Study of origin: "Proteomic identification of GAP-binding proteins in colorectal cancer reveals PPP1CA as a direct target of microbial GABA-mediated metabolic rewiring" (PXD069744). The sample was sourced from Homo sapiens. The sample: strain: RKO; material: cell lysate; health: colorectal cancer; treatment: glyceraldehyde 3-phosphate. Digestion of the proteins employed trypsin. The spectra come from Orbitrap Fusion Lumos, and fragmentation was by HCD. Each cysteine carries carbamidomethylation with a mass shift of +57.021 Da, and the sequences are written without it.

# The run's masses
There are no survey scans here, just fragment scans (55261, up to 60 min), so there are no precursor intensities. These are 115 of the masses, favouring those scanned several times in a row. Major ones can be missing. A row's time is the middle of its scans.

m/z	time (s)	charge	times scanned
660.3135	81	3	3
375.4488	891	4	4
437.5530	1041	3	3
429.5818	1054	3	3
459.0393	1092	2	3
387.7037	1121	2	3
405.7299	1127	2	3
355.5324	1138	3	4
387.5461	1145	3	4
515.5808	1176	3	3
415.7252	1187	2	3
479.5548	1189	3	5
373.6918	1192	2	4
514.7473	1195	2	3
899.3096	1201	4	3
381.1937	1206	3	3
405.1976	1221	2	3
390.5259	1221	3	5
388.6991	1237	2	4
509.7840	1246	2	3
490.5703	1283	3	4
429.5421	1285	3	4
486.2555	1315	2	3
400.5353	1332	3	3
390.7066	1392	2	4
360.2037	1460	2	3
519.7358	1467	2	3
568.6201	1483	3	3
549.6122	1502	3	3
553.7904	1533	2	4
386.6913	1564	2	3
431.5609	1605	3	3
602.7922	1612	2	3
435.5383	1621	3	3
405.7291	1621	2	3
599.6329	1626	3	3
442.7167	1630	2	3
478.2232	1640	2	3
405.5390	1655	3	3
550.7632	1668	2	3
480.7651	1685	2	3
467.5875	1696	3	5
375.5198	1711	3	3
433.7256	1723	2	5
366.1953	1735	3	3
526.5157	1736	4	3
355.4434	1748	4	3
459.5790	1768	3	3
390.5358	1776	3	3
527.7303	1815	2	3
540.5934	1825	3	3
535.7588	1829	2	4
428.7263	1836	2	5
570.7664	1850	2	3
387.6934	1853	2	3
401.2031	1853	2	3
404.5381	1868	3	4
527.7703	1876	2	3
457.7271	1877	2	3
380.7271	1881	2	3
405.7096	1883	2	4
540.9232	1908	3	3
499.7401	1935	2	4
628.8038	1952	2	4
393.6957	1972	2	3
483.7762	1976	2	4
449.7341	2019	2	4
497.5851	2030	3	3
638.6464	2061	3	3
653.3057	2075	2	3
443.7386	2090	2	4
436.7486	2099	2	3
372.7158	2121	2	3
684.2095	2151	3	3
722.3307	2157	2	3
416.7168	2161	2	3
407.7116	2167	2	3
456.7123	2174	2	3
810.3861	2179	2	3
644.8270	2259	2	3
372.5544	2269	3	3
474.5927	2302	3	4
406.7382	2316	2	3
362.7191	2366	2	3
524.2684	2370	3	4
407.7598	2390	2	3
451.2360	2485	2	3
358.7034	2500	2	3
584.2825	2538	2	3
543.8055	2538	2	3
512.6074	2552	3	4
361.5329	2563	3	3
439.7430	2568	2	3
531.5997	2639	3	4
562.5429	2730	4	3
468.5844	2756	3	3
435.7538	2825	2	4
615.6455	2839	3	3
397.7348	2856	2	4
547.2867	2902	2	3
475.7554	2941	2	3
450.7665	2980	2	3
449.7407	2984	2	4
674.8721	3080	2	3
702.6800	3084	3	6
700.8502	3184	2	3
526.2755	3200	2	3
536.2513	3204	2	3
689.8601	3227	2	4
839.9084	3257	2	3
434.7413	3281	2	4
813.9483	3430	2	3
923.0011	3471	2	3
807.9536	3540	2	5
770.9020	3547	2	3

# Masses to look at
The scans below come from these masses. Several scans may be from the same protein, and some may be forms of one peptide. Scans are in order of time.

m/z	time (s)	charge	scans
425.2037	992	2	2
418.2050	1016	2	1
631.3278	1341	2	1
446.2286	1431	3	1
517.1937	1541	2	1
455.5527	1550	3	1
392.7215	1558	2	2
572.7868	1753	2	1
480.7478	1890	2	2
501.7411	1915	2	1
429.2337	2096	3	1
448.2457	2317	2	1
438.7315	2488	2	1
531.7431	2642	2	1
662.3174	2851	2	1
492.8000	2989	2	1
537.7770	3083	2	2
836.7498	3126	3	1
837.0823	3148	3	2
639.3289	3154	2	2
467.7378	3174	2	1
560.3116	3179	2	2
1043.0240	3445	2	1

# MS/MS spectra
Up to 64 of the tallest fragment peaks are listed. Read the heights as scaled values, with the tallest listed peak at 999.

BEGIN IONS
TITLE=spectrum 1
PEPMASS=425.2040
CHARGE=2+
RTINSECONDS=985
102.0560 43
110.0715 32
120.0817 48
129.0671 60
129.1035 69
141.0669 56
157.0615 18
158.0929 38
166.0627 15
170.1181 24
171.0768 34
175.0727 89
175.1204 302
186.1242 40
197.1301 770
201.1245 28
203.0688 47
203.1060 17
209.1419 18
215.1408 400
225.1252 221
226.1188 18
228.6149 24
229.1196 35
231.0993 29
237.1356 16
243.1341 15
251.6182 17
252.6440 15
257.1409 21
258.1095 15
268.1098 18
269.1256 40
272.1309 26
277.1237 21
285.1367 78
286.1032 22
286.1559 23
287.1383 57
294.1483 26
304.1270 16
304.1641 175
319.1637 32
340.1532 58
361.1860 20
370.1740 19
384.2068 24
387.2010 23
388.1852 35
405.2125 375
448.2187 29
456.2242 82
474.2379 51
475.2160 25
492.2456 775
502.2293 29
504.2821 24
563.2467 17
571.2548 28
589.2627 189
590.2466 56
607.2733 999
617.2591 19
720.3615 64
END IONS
Suggested sequence: ELDSTER
P(correct): 99%
Peaks accounted for: a1 102.0560, y1-NH3 158.0929, int(DS-CO) 175.0727, y1 175.1204, int(LD-CO) 201.1245, int(DS) 203.0688, int(TE-CO) 203.1060, a2 215.1408, b2-H2O 225.1252, int(LD) 229.1196, int(TE) 231.0993, b2 243.1341, y2-H2O 286.1559, y2-NH3 287.1383, y2 304.1641, b3-H2O 340.1532, y3-H2O 387.2010, y3-NH3 388.1852, y3 405.2125, y4-H2O 474.2379, y4-NH3 475.2160, y4 492.2456, y5-H2O 589.2627, y5-NH3 590.2466, y5 607.2733, y6 720.3615

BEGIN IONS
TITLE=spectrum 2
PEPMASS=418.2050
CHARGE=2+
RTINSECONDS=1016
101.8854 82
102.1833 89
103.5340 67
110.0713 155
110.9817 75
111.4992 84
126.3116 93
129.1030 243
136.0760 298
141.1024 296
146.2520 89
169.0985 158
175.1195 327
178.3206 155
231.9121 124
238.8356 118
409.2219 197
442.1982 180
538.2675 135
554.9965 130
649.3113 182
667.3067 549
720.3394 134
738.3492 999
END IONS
Suggested sequence: PAEEYAR
P(correct): 99%
Peaks accounted for: Y immonium 136.0760, a2 141.1024, b2 169.0985, y1 175.1195, y3 409.2219, y4 538.2675, y5-H2O 649.3113, y5 667.3067, y6-H2O 720.3394, y6 738.3492

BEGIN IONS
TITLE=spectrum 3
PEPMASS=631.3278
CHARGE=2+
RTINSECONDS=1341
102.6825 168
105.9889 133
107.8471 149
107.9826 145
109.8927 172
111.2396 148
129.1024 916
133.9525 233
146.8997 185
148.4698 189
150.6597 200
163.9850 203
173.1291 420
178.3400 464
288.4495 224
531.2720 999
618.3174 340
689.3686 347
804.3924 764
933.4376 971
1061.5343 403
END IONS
Suggested sequence: SIKEN[+0.9840]ASAGVER
P(correct): 90%
Peaks accounted for: a2 173.1291, y10(2+) 531.2720, y7 689.3686, y8 804.3924, y9 933.4376, y10 1061.5343

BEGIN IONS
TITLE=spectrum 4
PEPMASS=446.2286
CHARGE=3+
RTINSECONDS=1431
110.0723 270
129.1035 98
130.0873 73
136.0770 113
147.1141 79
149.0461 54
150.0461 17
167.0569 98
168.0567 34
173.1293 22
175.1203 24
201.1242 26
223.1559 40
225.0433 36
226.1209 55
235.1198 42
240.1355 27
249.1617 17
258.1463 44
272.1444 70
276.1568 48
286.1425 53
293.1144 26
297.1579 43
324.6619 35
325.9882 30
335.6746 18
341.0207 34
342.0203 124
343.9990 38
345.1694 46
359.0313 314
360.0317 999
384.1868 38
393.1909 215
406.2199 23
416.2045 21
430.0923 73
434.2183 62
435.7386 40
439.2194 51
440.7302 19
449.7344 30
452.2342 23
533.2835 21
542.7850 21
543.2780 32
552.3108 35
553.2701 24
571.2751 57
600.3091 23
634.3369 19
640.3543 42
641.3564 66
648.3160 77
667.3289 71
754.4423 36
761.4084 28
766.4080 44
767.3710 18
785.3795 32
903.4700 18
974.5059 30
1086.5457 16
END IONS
Suggested sequence: HPQAHVDIYEK
P(correct): 99%
Peaks accounted for: H immonium 110.0723, y1-H2O 129.1035, y1-NH3 130.0873, Y immonium 136.0770, y1 147.1141, b2 235.1198, y2-H2O 258.1463, y2 276.1568, b5(2+) 286.1425, int(PQA) 297.1579, b6(2+) 335.6746, b3-H2O 345.1694, b7-H2O(2+) 384.1868, b7(2+) 393.1909, a4 406.2199, b4-H2O 416.2045, b4 434.2183, y3 439.2194, b8-H2O(2+) 440.7302, b8(2+) 449.7344, y7(2+) 452.2342, int(PQAHV) 533.2835, y9-H2O(2+) 542.7850, y9-NH3(2+) 543.2780, y4 552.3108, b5-H2O 553.2701, b5 571.2751, y10(2+) 600.3091, int(PQAHVD) 648.3160, y5 667.3289, y6 766.4080, b7-H2O 767.3710, b7 785.3795, y7 903.4700, y8 974.5059

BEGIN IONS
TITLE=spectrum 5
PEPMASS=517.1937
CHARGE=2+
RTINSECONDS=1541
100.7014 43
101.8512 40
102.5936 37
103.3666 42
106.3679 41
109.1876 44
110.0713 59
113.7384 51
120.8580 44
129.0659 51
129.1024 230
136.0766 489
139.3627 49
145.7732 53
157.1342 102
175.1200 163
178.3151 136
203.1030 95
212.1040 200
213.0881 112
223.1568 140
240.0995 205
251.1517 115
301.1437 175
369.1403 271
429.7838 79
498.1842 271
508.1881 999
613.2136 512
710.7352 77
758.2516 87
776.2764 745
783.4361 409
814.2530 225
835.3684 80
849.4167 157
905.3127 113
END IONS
Suggested sequence: not identified

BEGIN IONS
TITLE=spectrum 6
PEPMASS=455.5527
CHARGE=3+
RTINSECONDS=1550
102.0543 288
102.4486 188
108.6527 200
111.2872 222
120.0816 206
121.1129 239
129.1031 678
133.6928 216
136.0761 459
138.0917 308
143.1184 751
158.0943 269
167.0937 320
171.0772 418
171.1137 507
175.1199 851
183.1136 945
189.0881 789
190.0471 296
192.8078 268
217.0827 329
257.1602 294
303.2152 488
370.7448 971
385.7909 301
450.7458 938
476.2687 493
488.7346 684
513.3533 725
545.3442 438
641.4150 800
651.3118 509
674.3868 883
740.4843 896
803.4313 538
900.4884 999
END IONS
Suggested sequence: SEM[+15.9949]TPEELQ[+0.9840]KR
P(correct): 98%
Peaks accounted for: E immonium 102.0543, y1-NH3 158.0943, y1 175.1199, a2 189.0881, b2 217.0827, y2 303.2152, y7(2+) 450.7458, y4 545.3442, y5 674.3868, y6 803.4313, y7 900.4884

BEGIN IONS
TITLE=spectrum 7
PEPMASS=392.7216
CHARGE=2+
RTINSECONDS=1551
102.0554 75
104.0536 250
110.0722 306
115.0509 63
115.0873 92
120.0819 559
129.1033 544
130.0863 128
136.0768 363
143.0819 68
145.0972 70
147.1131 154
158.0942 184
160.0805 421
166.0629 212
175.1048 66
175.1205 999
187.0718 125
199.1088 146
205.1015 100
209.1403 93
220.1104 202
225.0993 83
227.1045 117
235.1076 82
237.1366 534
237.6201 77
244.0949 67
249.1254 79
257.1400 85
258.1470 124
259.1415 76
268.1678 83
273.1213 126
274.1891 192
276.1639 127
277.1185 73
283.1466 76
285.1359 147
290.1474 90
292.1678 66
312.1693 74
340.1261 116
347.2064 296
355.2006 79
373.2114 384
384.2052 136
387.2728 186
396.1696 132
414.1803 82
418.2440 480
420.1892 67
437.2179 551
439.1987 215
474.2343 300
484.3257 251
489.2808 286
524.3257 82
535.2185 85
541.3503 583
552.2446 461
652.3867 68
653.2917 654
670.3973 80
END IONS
Suggested sequence: GGEGPLVR
P(correct): 99%
Peaks accounted for: E immonium 102.0554, b2 115.0509, y1-NH3 158.0942, y1 175.1205, b3 244.0949, int(GPL) 268.1678, y2 274.1891, prec-NH3(2+) 384.2052, y3 387.2728, y4 484.3257, y5-NH3 524.3257, y5 541.3503, y6-H2O 652.3867, y6 670.3973

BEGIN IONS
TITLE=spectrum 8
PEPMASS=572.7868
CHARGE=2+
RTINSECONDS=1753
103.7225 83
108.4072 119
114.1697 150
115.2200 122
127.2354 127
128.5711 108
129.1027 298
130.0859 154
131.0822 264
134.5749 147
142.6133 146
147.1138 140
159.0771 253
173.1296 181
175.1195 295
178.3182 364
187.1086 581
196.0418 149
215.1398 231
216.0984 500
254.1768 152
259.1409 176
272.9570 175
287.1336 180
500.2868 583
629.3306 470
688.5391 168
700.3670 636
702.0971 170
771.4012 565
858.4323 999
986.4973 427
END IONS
Suggested sequence: SAGASAAEPLDR
P(correct): 99%
Peaks accounted for: a2 131.0822, b2 159.0771, y1 175.1195, b3 216.0984, a4 259.1409, b4 287.1336, y4 500.2868, y5 629.3306, y6 700.3670, y7 771.4012, y8 858.4323, y10 986.4973

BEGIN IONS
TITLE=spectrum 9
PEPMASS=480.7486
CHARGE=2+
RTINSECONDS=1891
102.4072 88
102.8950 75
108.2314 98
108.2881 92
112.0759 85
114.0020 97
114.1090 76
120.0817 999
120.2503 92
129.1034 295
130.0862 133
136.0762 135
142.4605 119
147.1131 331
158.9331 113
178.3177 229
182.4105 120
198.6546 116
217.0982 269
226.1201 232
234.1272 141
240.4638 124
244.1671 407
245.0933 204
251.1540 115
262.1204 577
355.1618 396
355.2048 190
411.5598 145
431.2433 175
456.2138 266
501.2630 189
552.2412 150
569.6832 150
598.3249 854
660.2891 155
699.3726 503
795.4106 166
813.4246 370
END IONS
Suggested sequence: FNTPQ[+0.9840]QPK
P(correct): 55%
Close rivals: FNTPQQ[+0.9840]PK (40%)
Peaks accounted for (first sequence): F immonium 120.0817, y1-H2O 129.1034, y1-NH3 130.0862, y1 147.1131, int(QP) 226.1201, a2 234.1272, y2 244.1671, b2-NH3 245.0933, b2 262.1204, int(PQ[+0.9840]Q) 355.1618, y3-NH3 355.2048, int(TPQ[+0.9840]Q) 456.2138, y4 501.2630, y5 598.3249, y6 699.3726, y7-H2O 795.4106, y7 813.4246

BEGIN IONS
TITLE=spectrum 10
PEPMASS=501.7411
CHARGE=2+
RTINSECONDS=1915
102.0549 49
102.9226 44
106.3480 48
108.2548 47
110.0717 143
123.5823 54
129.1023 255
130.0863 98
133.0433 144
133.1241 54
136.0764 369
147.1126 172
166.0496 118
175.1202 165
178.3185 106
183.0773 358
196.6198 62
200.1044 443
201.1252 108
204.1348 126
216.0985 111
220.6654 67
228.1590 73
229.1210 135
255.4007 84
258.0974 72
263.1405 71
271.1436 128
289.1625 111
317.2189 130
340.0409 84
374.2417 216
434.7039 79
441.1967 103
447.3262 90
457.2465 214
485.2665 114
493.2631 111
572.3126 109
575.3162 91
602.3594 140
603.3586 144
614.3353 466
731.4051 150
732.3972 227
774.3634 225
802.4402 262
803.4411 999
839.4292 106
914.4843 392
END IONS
Suggested sequence: none found

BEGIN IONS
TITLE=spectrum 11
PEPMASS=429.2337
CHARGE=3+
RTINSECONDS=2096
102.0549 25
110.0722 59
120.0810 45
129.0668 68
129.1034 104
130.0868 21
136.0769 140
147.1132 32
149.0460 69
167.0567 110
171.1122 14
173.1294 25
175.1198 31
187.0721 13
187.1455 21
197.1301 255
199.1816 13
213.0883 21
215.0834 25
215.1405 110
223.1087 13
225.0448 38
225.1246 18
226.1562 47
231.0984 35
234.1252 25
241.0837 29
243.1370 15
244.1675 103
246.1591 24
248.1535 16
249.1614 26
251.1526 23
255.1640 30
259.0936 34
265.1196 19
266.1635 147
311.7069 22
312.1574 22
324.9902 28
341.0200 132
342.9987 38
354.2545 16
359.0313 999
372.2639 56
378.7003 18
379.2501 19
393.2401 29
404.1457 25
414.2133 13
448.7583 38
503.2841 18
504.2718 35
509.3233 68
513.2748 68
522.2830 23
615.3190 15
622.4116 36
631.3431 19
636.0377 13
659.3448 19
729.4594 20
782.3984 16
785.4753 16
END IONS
Suggested sequence: EIEEYIHKPK
P(correct): 99%
Peaks accounted for: a1 102.0549, H immonium 110.0722, y1-H2O 129.1034, y1-NH3 130.0868, Y immonium 136.0769, y1 147.1132, a2 215.1405, b2-H2O 225.1246, y2-H2O 226.1562, b2 243.1370, y2 244.1675, y4(2+) 255.1640, y5(2+) 311.7069, y3-H2O 354.2545, y3 372.2639, int(IHK) 379.2501, y6(2+) 393.2401, y7-H2O(2+) 448.7583, y4 509.3233, y8-H2O(2+) 513.2748, y8(2+) 522.2830, y5 622.4116, y6 785.4753

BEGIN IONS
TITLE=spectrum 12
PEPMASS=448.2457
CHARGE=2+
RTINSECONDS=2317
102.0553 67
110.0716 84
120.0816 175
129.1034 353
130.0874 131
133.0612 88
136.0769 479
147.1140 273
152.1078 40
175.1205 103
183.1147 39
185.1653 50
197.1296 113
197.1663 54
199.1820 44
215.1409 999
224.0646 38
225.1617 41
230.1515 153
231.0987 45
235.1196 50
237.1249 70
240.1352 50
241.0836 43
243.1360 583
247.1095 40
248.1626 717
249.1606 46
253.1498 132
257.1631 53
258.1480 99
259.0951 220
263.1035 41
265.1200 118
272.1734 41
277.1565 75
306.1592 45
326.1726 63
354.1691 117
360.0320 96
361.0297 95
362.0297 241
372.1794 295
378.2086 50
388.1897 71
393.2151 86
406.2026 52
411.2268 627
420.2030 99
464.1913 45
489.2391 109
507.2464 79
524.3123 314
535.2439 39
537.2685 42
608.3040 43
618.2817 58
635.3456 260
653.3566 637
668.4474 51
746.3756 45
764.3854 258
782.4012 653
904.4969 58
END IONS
Suggested sequence: LEELYTK
P(correct): 99%
Peaks accounted for: E immonium 102.0553, y1-H2O 129.1034, y1-NH3 130.0874, Y immonium 136.0769, y1 147.1140, a2 215.1409, y2-H2O 230.1515, int(EE-CO) 231.0987, int(YT-CO) 237.1249, int(EE-H2O) 241.0836, b2 243.1360, int(YT-H2O) 247.1095, y2 248.1626, int(LY-CO) 249.1606, int(EE) 259.0951, int(YT) 265.1200, int(LY) 277.1565, b3-H2O 354.1691, b3 372.1794, int(LYT) 378.2086, int(ELY-H2O) 388.1897, y3-H2O 393.2151, int(ELY) 406.2026, y3 411.2268, int(ELYT) 507.2464, y4 524.3123, int(EELY) 535.2439, y5-H2O 635.3456, y5 653.3566, y6-H2O 764.3854, y6 782.4012

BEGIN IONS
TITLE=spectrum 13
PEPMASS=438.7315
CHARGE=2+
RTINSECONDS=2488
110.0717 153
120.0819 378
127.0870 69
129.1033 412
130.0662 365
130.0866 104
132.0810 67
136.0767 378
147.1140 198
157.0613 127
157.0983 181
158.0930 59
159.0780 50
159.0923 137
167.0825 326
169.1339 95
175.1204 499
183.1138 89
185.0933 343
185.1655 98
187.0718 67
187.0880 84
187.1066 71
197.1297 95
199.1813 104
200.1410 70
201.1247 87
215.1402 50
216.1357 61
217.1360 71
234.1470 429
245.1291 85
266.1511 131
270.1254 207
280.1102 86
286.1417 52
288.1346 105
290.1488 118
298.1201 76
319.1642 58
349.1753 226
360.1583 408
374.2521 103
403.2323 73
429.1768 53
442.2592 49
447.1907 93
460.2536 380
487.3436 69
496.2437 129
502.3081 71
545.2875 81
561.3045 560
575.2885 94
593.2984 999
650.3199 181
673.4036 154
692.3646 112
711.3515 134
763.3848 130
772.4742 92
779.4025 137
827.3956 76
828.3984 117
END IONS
Suggested sequence: PSVPFDSK
P(correct): 99%
Peaks accounted for: F immonium 120.0819, y1-H2O 129.1033, y1-NH3 130.0866, y1 147.1140, a2 157.0983, b2-H2O 167.0825, b2 185.0933, y2-H2O 216.1357, y2 234.1470, b3-H2O 266.1511, y3 349.1753, int(PFD) 360.1583, int(PFDS) 447.1907, y4 496.2437, y5-H2O 575.2885, y5 593.2984, y6 692.3646, y7 779.4025

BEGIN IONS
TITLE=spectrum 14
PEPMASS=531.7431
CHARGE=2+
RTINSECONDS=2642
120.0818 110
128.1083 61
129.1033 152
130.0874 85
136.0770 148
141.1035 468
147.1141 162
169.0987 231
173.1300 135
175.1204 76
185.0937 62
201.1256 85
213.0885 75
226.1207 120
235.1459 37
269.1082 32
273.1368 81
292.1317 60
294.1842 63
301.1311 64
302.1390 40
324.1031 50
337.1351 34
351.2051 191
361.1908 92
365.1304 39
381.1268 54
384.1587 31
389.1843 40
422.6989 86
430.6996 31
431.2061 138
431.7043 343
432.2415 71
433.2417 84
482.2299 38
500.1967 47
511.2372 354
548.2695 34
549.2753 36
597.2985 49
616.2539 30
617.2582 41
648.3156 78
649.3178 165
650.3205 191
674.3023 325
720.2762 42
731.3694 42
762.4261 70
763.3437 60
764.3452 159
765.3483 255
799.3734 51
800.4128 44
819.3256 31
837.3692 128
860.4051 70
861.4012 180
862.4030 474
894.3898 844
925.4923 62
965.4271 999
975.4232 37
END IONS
Suggested sequence: PAGYYCGFK
P(correct): 99%
Peaks accounted for: F immonium 120.0818, y1-H2O 129.1033, y1-NH3 130.0874, Y immonium 136.0770, a2 141.1035, y1 147.1141, b2 169.0987, b3 226.1207, int(AGY) 292.1317, y2 294.1842, int(YC) 324.1031, y3 351.2051, a4 361.1908, int(CGF) 365.1304, int(YCG) 381.1268, int(GYY) 384.1587, b4 389.1843, y4 511.2372, y5 674.3023, y6 837.3692, y7 894.3898, y8 965.4271

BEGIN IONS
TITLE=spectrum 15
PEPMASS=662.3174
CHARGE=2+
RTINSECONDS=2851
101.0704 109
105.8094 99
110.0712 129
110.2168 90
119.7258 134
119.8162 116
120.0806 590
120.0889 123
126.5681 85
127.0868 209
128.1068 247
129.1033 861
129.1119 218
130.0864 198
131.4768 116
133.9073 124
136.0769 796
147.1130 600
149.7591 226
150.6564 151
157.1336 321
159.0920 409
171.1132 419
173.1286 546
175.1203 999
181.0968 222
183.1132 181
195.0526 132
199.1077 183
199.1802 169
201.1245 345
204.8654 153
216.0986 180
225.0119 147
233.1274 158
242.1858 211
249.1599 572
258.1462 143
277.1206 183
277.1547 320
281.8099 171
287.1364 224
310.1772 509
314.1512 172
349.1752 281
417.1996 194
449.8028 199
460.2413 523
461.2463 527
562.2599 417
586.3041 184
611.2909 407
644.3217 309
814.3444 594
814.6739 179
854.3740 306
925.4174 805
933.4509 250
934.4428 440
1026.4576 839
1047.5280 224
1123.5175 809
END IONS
Suggested sequence: VTPTANQ[+0.9840]WDYK
P(correct): 60%
Close rivals: VTPTAN[+0.9840]QWDYK (40%)
Peaks accounted for (first sequence): y1-H2O 129.1033, y1-NH3 130.0864, Y immonium 136.0769, y1 147.1130, W immonium 159.0920, a2 173.1286, b2-H2O 183.1132, b2 201.1245, int(TAN) 287.1364, y2 310.1772, y9(2+) 562.2599, y4 611.2909, y6 854.3740, y7 925.4174, y8 1026.4576, y9 1123.5175

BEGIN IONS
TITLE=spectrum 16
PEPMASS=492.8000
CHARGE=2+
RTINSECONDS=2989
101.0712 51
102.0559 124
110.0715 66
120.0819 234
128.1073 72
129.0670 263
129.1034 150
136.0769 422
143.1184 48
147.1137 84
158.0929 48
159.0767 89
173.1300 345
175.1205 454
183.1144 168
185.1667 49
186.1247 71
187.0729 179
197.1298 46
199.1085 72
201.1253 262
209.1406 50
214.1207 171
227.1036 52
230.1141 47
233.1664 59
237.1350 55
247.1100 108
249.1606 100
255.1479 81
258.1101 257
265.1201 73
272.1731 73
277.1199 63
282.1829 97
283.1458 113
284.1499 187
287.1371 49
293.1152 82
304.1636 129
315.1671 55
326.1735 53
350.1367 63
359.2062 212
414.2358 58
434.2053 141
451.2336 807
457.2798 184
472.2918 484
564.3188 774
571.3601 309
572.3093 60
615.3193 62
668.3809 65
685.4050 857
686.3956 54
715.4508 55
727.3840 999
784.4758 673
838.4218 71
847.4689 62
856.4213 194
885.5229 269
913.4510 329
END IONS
Suggested sequence: VTVNVLSPR
P(correct): 99%
Peaks accounted for: y1-NH3 158.0929, a2 173.1300, y1 175.1205, b2-H2O 183.1144, b2 201.1253, y2-NH3 255.1479, y2 272.1731, b3-H2O 282.1829, int(TVN) 315.1671, y3 359.2062, b4 414.2358, y4 472.2918, y5 571.3601, y6-NH3 668.3809, y6 685.4050, y7 784.4758, y8 885.5229
Likely also present: AGEYIFER, 2+, precursor 492.75. Ions: b2 129.0670, b3 258.1101, y2 304.1636, y3 451.2336, y4 564.3188, y5 727.3840, y6 856.4213, y7 913.4510

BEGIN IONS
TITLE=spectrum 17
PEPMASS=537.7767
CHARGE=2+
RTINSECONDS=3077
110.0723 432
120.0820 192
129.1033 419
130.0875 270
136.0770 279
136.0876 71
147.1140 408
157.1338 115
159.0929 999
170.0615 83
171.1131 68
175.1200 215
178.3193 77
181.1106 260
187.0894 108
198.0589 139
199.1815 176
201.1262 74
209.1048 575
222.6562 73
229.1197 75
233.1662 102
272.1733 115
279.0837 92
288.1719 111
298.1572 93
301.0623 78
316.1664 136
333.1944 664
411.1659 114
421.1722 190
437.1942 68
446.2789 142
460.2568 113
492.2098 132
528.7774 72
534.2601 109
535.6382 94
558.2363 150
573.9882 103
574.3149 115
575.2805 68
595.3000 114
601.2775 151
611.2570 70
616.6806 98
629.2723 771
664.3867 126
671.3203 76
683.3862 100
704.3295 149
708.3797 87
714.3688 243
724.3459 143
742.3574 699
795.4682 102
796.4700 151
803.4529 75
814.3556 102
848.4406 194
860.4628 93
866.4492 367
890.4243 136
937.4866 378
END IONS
Suggested sequence: HASDFALWK
P(correct): 99%
Peaks accounted for: H immonium 110.0723, F immonium 120.0820, y1-H2O 129.1033, y1-NH3 130.0875, y1 147.1140, W immonium 159.0929, a2 181.1106, b2 209.1048, y2-NH3 316.1664, y2 333.1944, b4 411.1659, int(ASDF) 421.1722, y3 446.2789, b5 558.2363, a6 601.2775, b6-H2O 611.2570, b6 629.2723, y5 664.3867, b7-H2O 724.3459, b7 742.3574, y7-H2O 848.4406, y7 866.4492, y8 937.4866

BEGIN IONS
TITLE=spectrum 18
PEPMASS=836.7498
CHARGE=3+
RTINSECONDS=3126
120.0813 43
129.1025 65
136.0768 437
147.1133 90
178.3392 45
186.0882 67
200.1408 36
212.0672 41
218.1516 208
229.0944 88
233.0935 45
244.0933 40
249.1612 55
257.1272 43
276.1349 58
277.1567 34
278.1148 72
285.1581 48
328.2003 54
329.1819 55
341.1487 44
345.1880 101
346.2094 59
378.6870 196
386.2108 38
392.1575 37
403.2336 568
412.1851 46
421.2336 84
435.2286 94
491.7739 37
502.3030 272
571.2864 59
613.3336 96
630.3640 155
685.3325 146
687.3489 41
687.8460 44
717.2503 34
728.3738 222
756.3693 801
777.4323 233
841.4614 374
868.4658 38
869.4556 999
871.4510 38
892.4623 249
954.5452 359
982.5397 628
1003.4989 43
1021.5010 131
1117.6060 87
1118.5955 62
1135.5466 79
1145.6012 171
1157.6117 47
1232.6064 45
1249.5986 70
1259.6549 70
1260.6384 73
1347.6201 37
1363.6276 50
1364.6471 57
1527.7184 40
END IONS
Suggested sequence: TSRPENAIIYNNNEDFQVGQAK
P(correct): 99%
Peaks accounted for: F immonium 120.0813, y1-H2O 129.1025, Y immonium 136.0768, y1 147.1133, int(NA) 186.0882, y2-H2O 200.1408, y2 218.1516, int(NN) 229.0944, int(EN) 244.0933, int(IY-CO) 249.1612, int(GQA) 257.1272, int(FQ) 276.1349, int(IY) 277.1567, int(YN) 278.1148, int(QVG) 285.1581, y3-H2O 328.2003, y3-NH3 329.1819, int(PEN) 341.1487, b3 345.1880, y3 346.2094, b7(2+) 378.6870, y4-NH3 386.2108, int(YNN) 392.1575, y4 403.2336, int(PENA) 412.1851, b8(2+) 435.2286, b9(2+) 491.7739, y5 502.3030, b5 571.2864, y6-NH3 613.3336, y6 630.3640, b6 685.3325, b12(2+) 687.3489, b12(2+) M+1 687.8460, a7 728.3738, b7 756.3693, y7 777.4323, a8 841.4614, b8 869.4556, y8 892.4623, a9 954.5452, b9 982.5397, y9-H2O 1003.4989, y9 1021.5010, a10 1117.6060, y10 1135.5466, b10 1145.6012, y11 1249.5986, b11 1259.6549, y12 1363.6276

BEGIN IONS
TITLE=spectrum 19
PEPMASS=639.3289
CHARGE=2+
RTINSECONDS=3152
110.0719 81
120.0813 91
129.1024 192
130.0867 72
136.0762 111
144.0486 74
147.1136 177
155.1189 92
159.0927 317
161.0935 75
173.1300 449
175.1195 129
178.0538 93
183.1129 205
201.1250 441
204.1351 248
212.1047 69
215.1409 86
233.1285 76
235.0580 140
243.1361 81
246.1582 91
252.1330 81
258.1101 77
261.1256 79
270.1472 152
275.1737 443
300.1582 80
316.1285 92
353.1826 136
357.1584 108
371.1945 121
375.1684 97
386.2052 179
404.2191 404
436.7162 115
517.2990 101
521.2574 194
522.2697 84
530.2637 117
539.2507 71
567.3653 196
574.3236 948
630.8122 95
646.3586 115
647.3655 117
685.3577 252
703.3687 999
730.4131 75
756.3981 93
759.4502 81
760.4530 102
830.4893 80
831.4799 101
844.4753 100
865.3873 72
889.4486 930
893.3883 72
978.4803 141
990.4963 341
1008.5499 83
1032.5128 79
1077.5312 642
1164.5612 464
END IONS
Suggested sequence: LSSTWEGIQ[+0.9840]AGK
P(correct): 99%
Peaks accounted for: y1-H2O 129.1024, y1-NH3 130.0867, y1 147.1136, W immonium 159.0927, a2 173.1300, b2-H2O 183.1129, b2 201.1250, y2 204.1351, int(IQ[+0.9840]-CO) 215.1409, int(IQ[+0.9840]) 243.1361, int(Q[+0.9840]AG) 258.1101, b3-H2O 270.1472, y3 275.1737, int(EGI) 300.1582, int(STW-H2O) 357.1584, b4-H2O 371.1945, int(STW) 375.1684, y4-H2O 386.2052, y4 404.2191, y8-NH3(2+) 436.7162, y5 517.2990, y10-H2O(2+) 530.2637, y6 574.3236, prec-NH3(2+) 630.8122, y7-H2O 685.3577, y7 703.3687, y8 889.4486, y9 990.4963, y10 1077.5312, y11 1164.5612

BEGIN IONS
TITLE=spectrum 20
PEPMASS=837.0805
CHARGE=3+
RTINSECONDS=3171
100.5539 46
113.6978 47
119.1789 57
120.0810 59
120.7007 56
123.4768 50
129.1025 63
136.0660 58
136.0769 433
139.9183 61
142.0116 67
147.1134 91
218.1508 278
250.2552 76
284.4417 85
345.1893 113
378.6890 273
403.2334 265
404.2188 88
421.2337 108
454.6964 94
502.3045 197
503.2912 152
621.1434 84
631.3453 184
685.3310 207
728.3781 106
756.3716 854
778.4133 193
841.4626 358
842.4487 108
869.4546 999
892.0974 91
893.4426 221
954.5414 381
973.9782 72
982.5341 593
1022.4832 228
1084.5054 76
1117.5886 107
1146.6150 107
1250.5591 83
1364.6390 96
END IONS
Relative to scan 18, this peptide measures about 0.99 Da heavier. The peaks in common include that scan's b7, b7(2+), b8, b9, y1, y2, y4 and y5. Moved by the same mass: that scan's y6 to 631.3453, y7 to 778.4133, y8 to 893.4426, y9 to 1022.4832, y12 to 1364.6390.
Suggested sequence: TSRPENAIIYNNNEDFQ[+0.9840]VGQAK
P(correct): 90%
Close rivals: TSRPENAIIYNNNEDFQVGQ[+0.9840]AK (10%)
Peaks accounted for (first sequence): F immonium 120.0810, y1-H2O 129.1025, Y immonium 136.0769, y1 147.1134, y2 218.1508, b3 345.1893, b7(2+) 378.6890, y4 403.2334, y5 502.3045, y6 631.3453, b6 685.3310, a7 728.3781, b7 756.3716, y7 778.4133, a8 841.4626, b8 869.4546, y8 893.4426, a9 954.5414, b9 982.5341, y9 1022.4832, y11 1250.5591, y12 1364.6390

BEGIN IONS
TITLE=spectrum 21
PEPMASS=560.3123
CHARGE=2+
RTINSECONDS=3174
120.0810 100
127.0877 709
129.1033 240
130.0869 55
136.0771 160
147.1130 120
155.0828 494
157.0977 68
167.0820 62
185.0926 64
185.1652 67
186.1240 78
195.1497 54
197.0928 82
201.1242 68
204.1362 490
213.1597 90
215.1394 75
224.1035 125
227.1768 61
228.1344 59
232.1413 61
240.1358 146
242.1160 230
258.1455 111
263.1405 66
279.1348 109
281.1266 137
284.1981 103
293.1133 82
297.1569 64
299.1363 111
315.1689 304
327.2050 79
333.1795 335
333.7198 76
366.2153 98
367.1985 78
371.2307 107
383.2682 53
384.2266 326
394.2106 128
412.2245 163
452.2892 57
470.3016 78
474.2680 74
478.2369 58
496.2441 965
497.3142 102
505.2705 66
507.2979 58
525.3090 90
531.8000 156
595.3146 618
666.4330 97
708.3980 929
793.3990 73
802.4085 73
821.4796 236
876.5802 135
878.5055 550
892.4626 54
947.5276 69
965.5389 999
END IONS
Suggested sequence: GPSGLLVYQ[+0.9840]GK
P(correct): 99%
Peaks accounted for: a2 127.0877, y1-H2O 129.1033, y1-NH3 130.0869, Y immonium 136.0771, y1 147.1130, b2 155.0828, int(PS-CO) 157.0977, int(PS-H2O) 167.0820, int(PS) 185.0926, int(LV-CO) 185.1652, y2-H2O 186.1240, y2 204.1362, int(LV) 213.1597, b3-H2O 224.1035, int(LL) 227.1768, int(SGL-H2O) 240.1358, b3 242.1160, int(SGL) 258.1455, int(VY) 263.1405, b4-H2O 281.1266, int(GLL) 284.1981, int(YQ[+0.9840]) 293.1133, b4 299.1363, y3-H2O 315.1689, y3 333.1795, int(SGLL) 371.2307, int(GLLV) 383.2682, a5 384.2266, b5-H2O 394.2106, b5 412.2245, y9-H2O(2+) 474.2680, y4-H2O 478.2369, y4 496.2441, a6 497.3142, int(LVYQ[+0.9840]) 505.2705, b6-H2O 507.2979, b6 525.3090, y10(2+) 531.8000, y5 595.3146, y6 708.3980, y7 821.4796, y8 878.5055, y9-H2O 947.5276, y9 965.5389

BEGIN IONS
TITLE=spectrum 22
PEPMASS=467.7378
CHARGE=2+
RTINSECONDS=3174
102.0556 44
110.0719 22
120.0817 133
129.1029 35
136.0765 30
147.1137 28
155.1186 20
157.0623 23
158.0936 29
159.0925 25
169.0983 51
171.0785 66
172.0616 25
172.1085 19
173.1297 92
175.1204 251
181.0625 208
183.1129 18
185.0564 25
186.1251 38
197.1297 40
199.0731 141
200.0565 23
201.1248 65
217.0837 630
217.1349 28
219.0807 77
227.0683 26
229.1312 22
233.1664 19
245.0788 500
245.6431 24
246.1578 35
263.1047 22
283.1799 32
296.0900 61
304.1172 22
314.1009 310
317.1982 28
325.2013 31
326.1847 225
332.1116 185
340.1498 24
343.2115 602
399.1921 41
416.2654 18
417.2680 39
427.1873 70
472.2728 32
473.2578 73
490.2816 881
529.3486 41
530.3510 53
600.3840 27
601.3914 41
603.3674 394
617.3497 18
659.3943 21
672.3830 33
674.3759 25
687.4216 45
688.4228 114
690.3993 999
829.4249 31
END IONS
Suggested sequence: DESLFPAR
P(correct): 99%
Peaks accounted for: E immonium 102.0556, F immonium 120.0817, y1-NH3 158.0936, int(PA) 169.0983, int(SL-CO) 173.1297, y1 175.1204, int(SL-H2O) 183.1129, int(SL) 201.1248, a2 217.0837, b2-H2O 227.0683, y2-NH3 229.1312, b2 245.0788, y4(2+) 245.6431, y2 246.1578, a3 304.1172, b3-H2O 314.1009, y3-H2O 325.2013, y3-NH3 326.1847, b3 332.1116, y3 343.2115, b4-H2O 427.1873, y4-H2O 472.2728, y4-NH3 473.2578, y4 490.2816, y5 603.3674, y6-H2O 672.3830, y6 690.3993

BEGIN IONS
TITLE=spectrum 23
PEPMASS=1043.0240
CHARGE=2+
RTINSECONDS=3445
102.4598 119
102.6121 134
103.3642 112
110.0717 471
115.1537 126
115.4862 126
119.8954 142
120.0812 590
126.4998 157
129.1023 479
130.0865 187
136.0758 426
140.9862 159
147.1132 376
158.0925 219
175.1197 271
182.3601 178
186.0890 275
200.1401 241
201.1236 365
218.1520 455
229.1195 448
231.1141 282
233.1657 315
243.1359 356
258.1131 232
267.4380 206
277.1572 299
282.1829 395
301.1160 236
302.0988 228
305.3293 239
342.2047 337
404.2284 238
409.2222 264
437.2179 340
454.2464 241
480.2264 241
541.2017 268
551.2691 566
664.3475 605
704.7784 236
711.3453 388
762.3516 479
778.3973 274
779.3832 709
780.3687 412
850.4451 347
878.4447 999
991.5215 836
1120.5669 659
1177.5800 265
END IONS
Suggested sequence: unidentified

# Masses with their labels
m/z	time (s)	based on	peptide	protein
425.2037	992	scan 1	ELDSTER	ITPR3 (or a close relative)
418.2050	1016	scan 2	PAEEYAR	THOP1
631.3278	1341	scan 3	SIKEN[+0.9840]ASAGVER	RAB13
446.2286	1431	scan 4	HPQAHVDIYEK	FDXR
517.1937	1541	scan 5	unlabelled	-
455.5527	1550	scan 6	SEM[+15.9949]TPEELQ[+0.9840]KR	SNRPD2
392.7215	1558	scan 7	GGEGPLVR	ITPR3
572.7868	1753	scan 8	SAGASAAEPLDR	ITPR3
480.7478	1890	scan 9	FNTPQ[+0.9840]QPK (site uncertain)	OLA1
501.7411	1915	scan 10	unlabelled	-
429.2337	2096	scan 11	EIEEYIHKPK	MTREX
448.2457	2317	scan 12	LEELYTK	PSMD13
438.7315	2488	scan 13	PSVPFDSK	FDXR
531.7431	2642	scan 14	PAGYYCGFK	PSMA6
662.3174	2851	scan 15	VTPTANQ[+0.9840]WDYK (site uncertain)	ITPR3
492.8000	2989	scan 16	VTVNVLSPR	ICAM1
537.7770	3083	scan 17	HASDFALWK	CARS2
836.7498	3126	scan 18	TSRPENAIIYNNNEDFQVGQAK	TKT
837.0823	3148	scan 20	TSRPENAIIYNNNEDFQ[+0.9840]VGQAK (site uncertain)	TKT
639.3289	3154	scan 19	LSSTWEGIQ[+0.9840]AGK	TALDO1
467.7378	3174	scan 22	DESLFPAR	ITPR3
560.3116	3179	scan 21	GPSGLLVYQ[+0.9840]GK	CYB5R3
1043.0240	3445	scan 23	unlabelled	-

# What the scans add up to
- Scans 1, 7, 8, 15 and 22: 5 peptides of Inositol 1,4,5-trisphosphate-gated calcium channel ITPR3 (ITPR3, Q14573). These scans cover residues 530-537, 942-953, 1579-1589, 2447-2453 and 2486-2493 of its 2671 residues. 1 of the peptides could also come from a close relative.
- Scans 4 and 13: 2 peptides of NADPH:adrenodoxin oxidoreductase, mitochondrial (FDXR, P22570). These scans cover residues 60-70 and 369-376 of its 491 residues.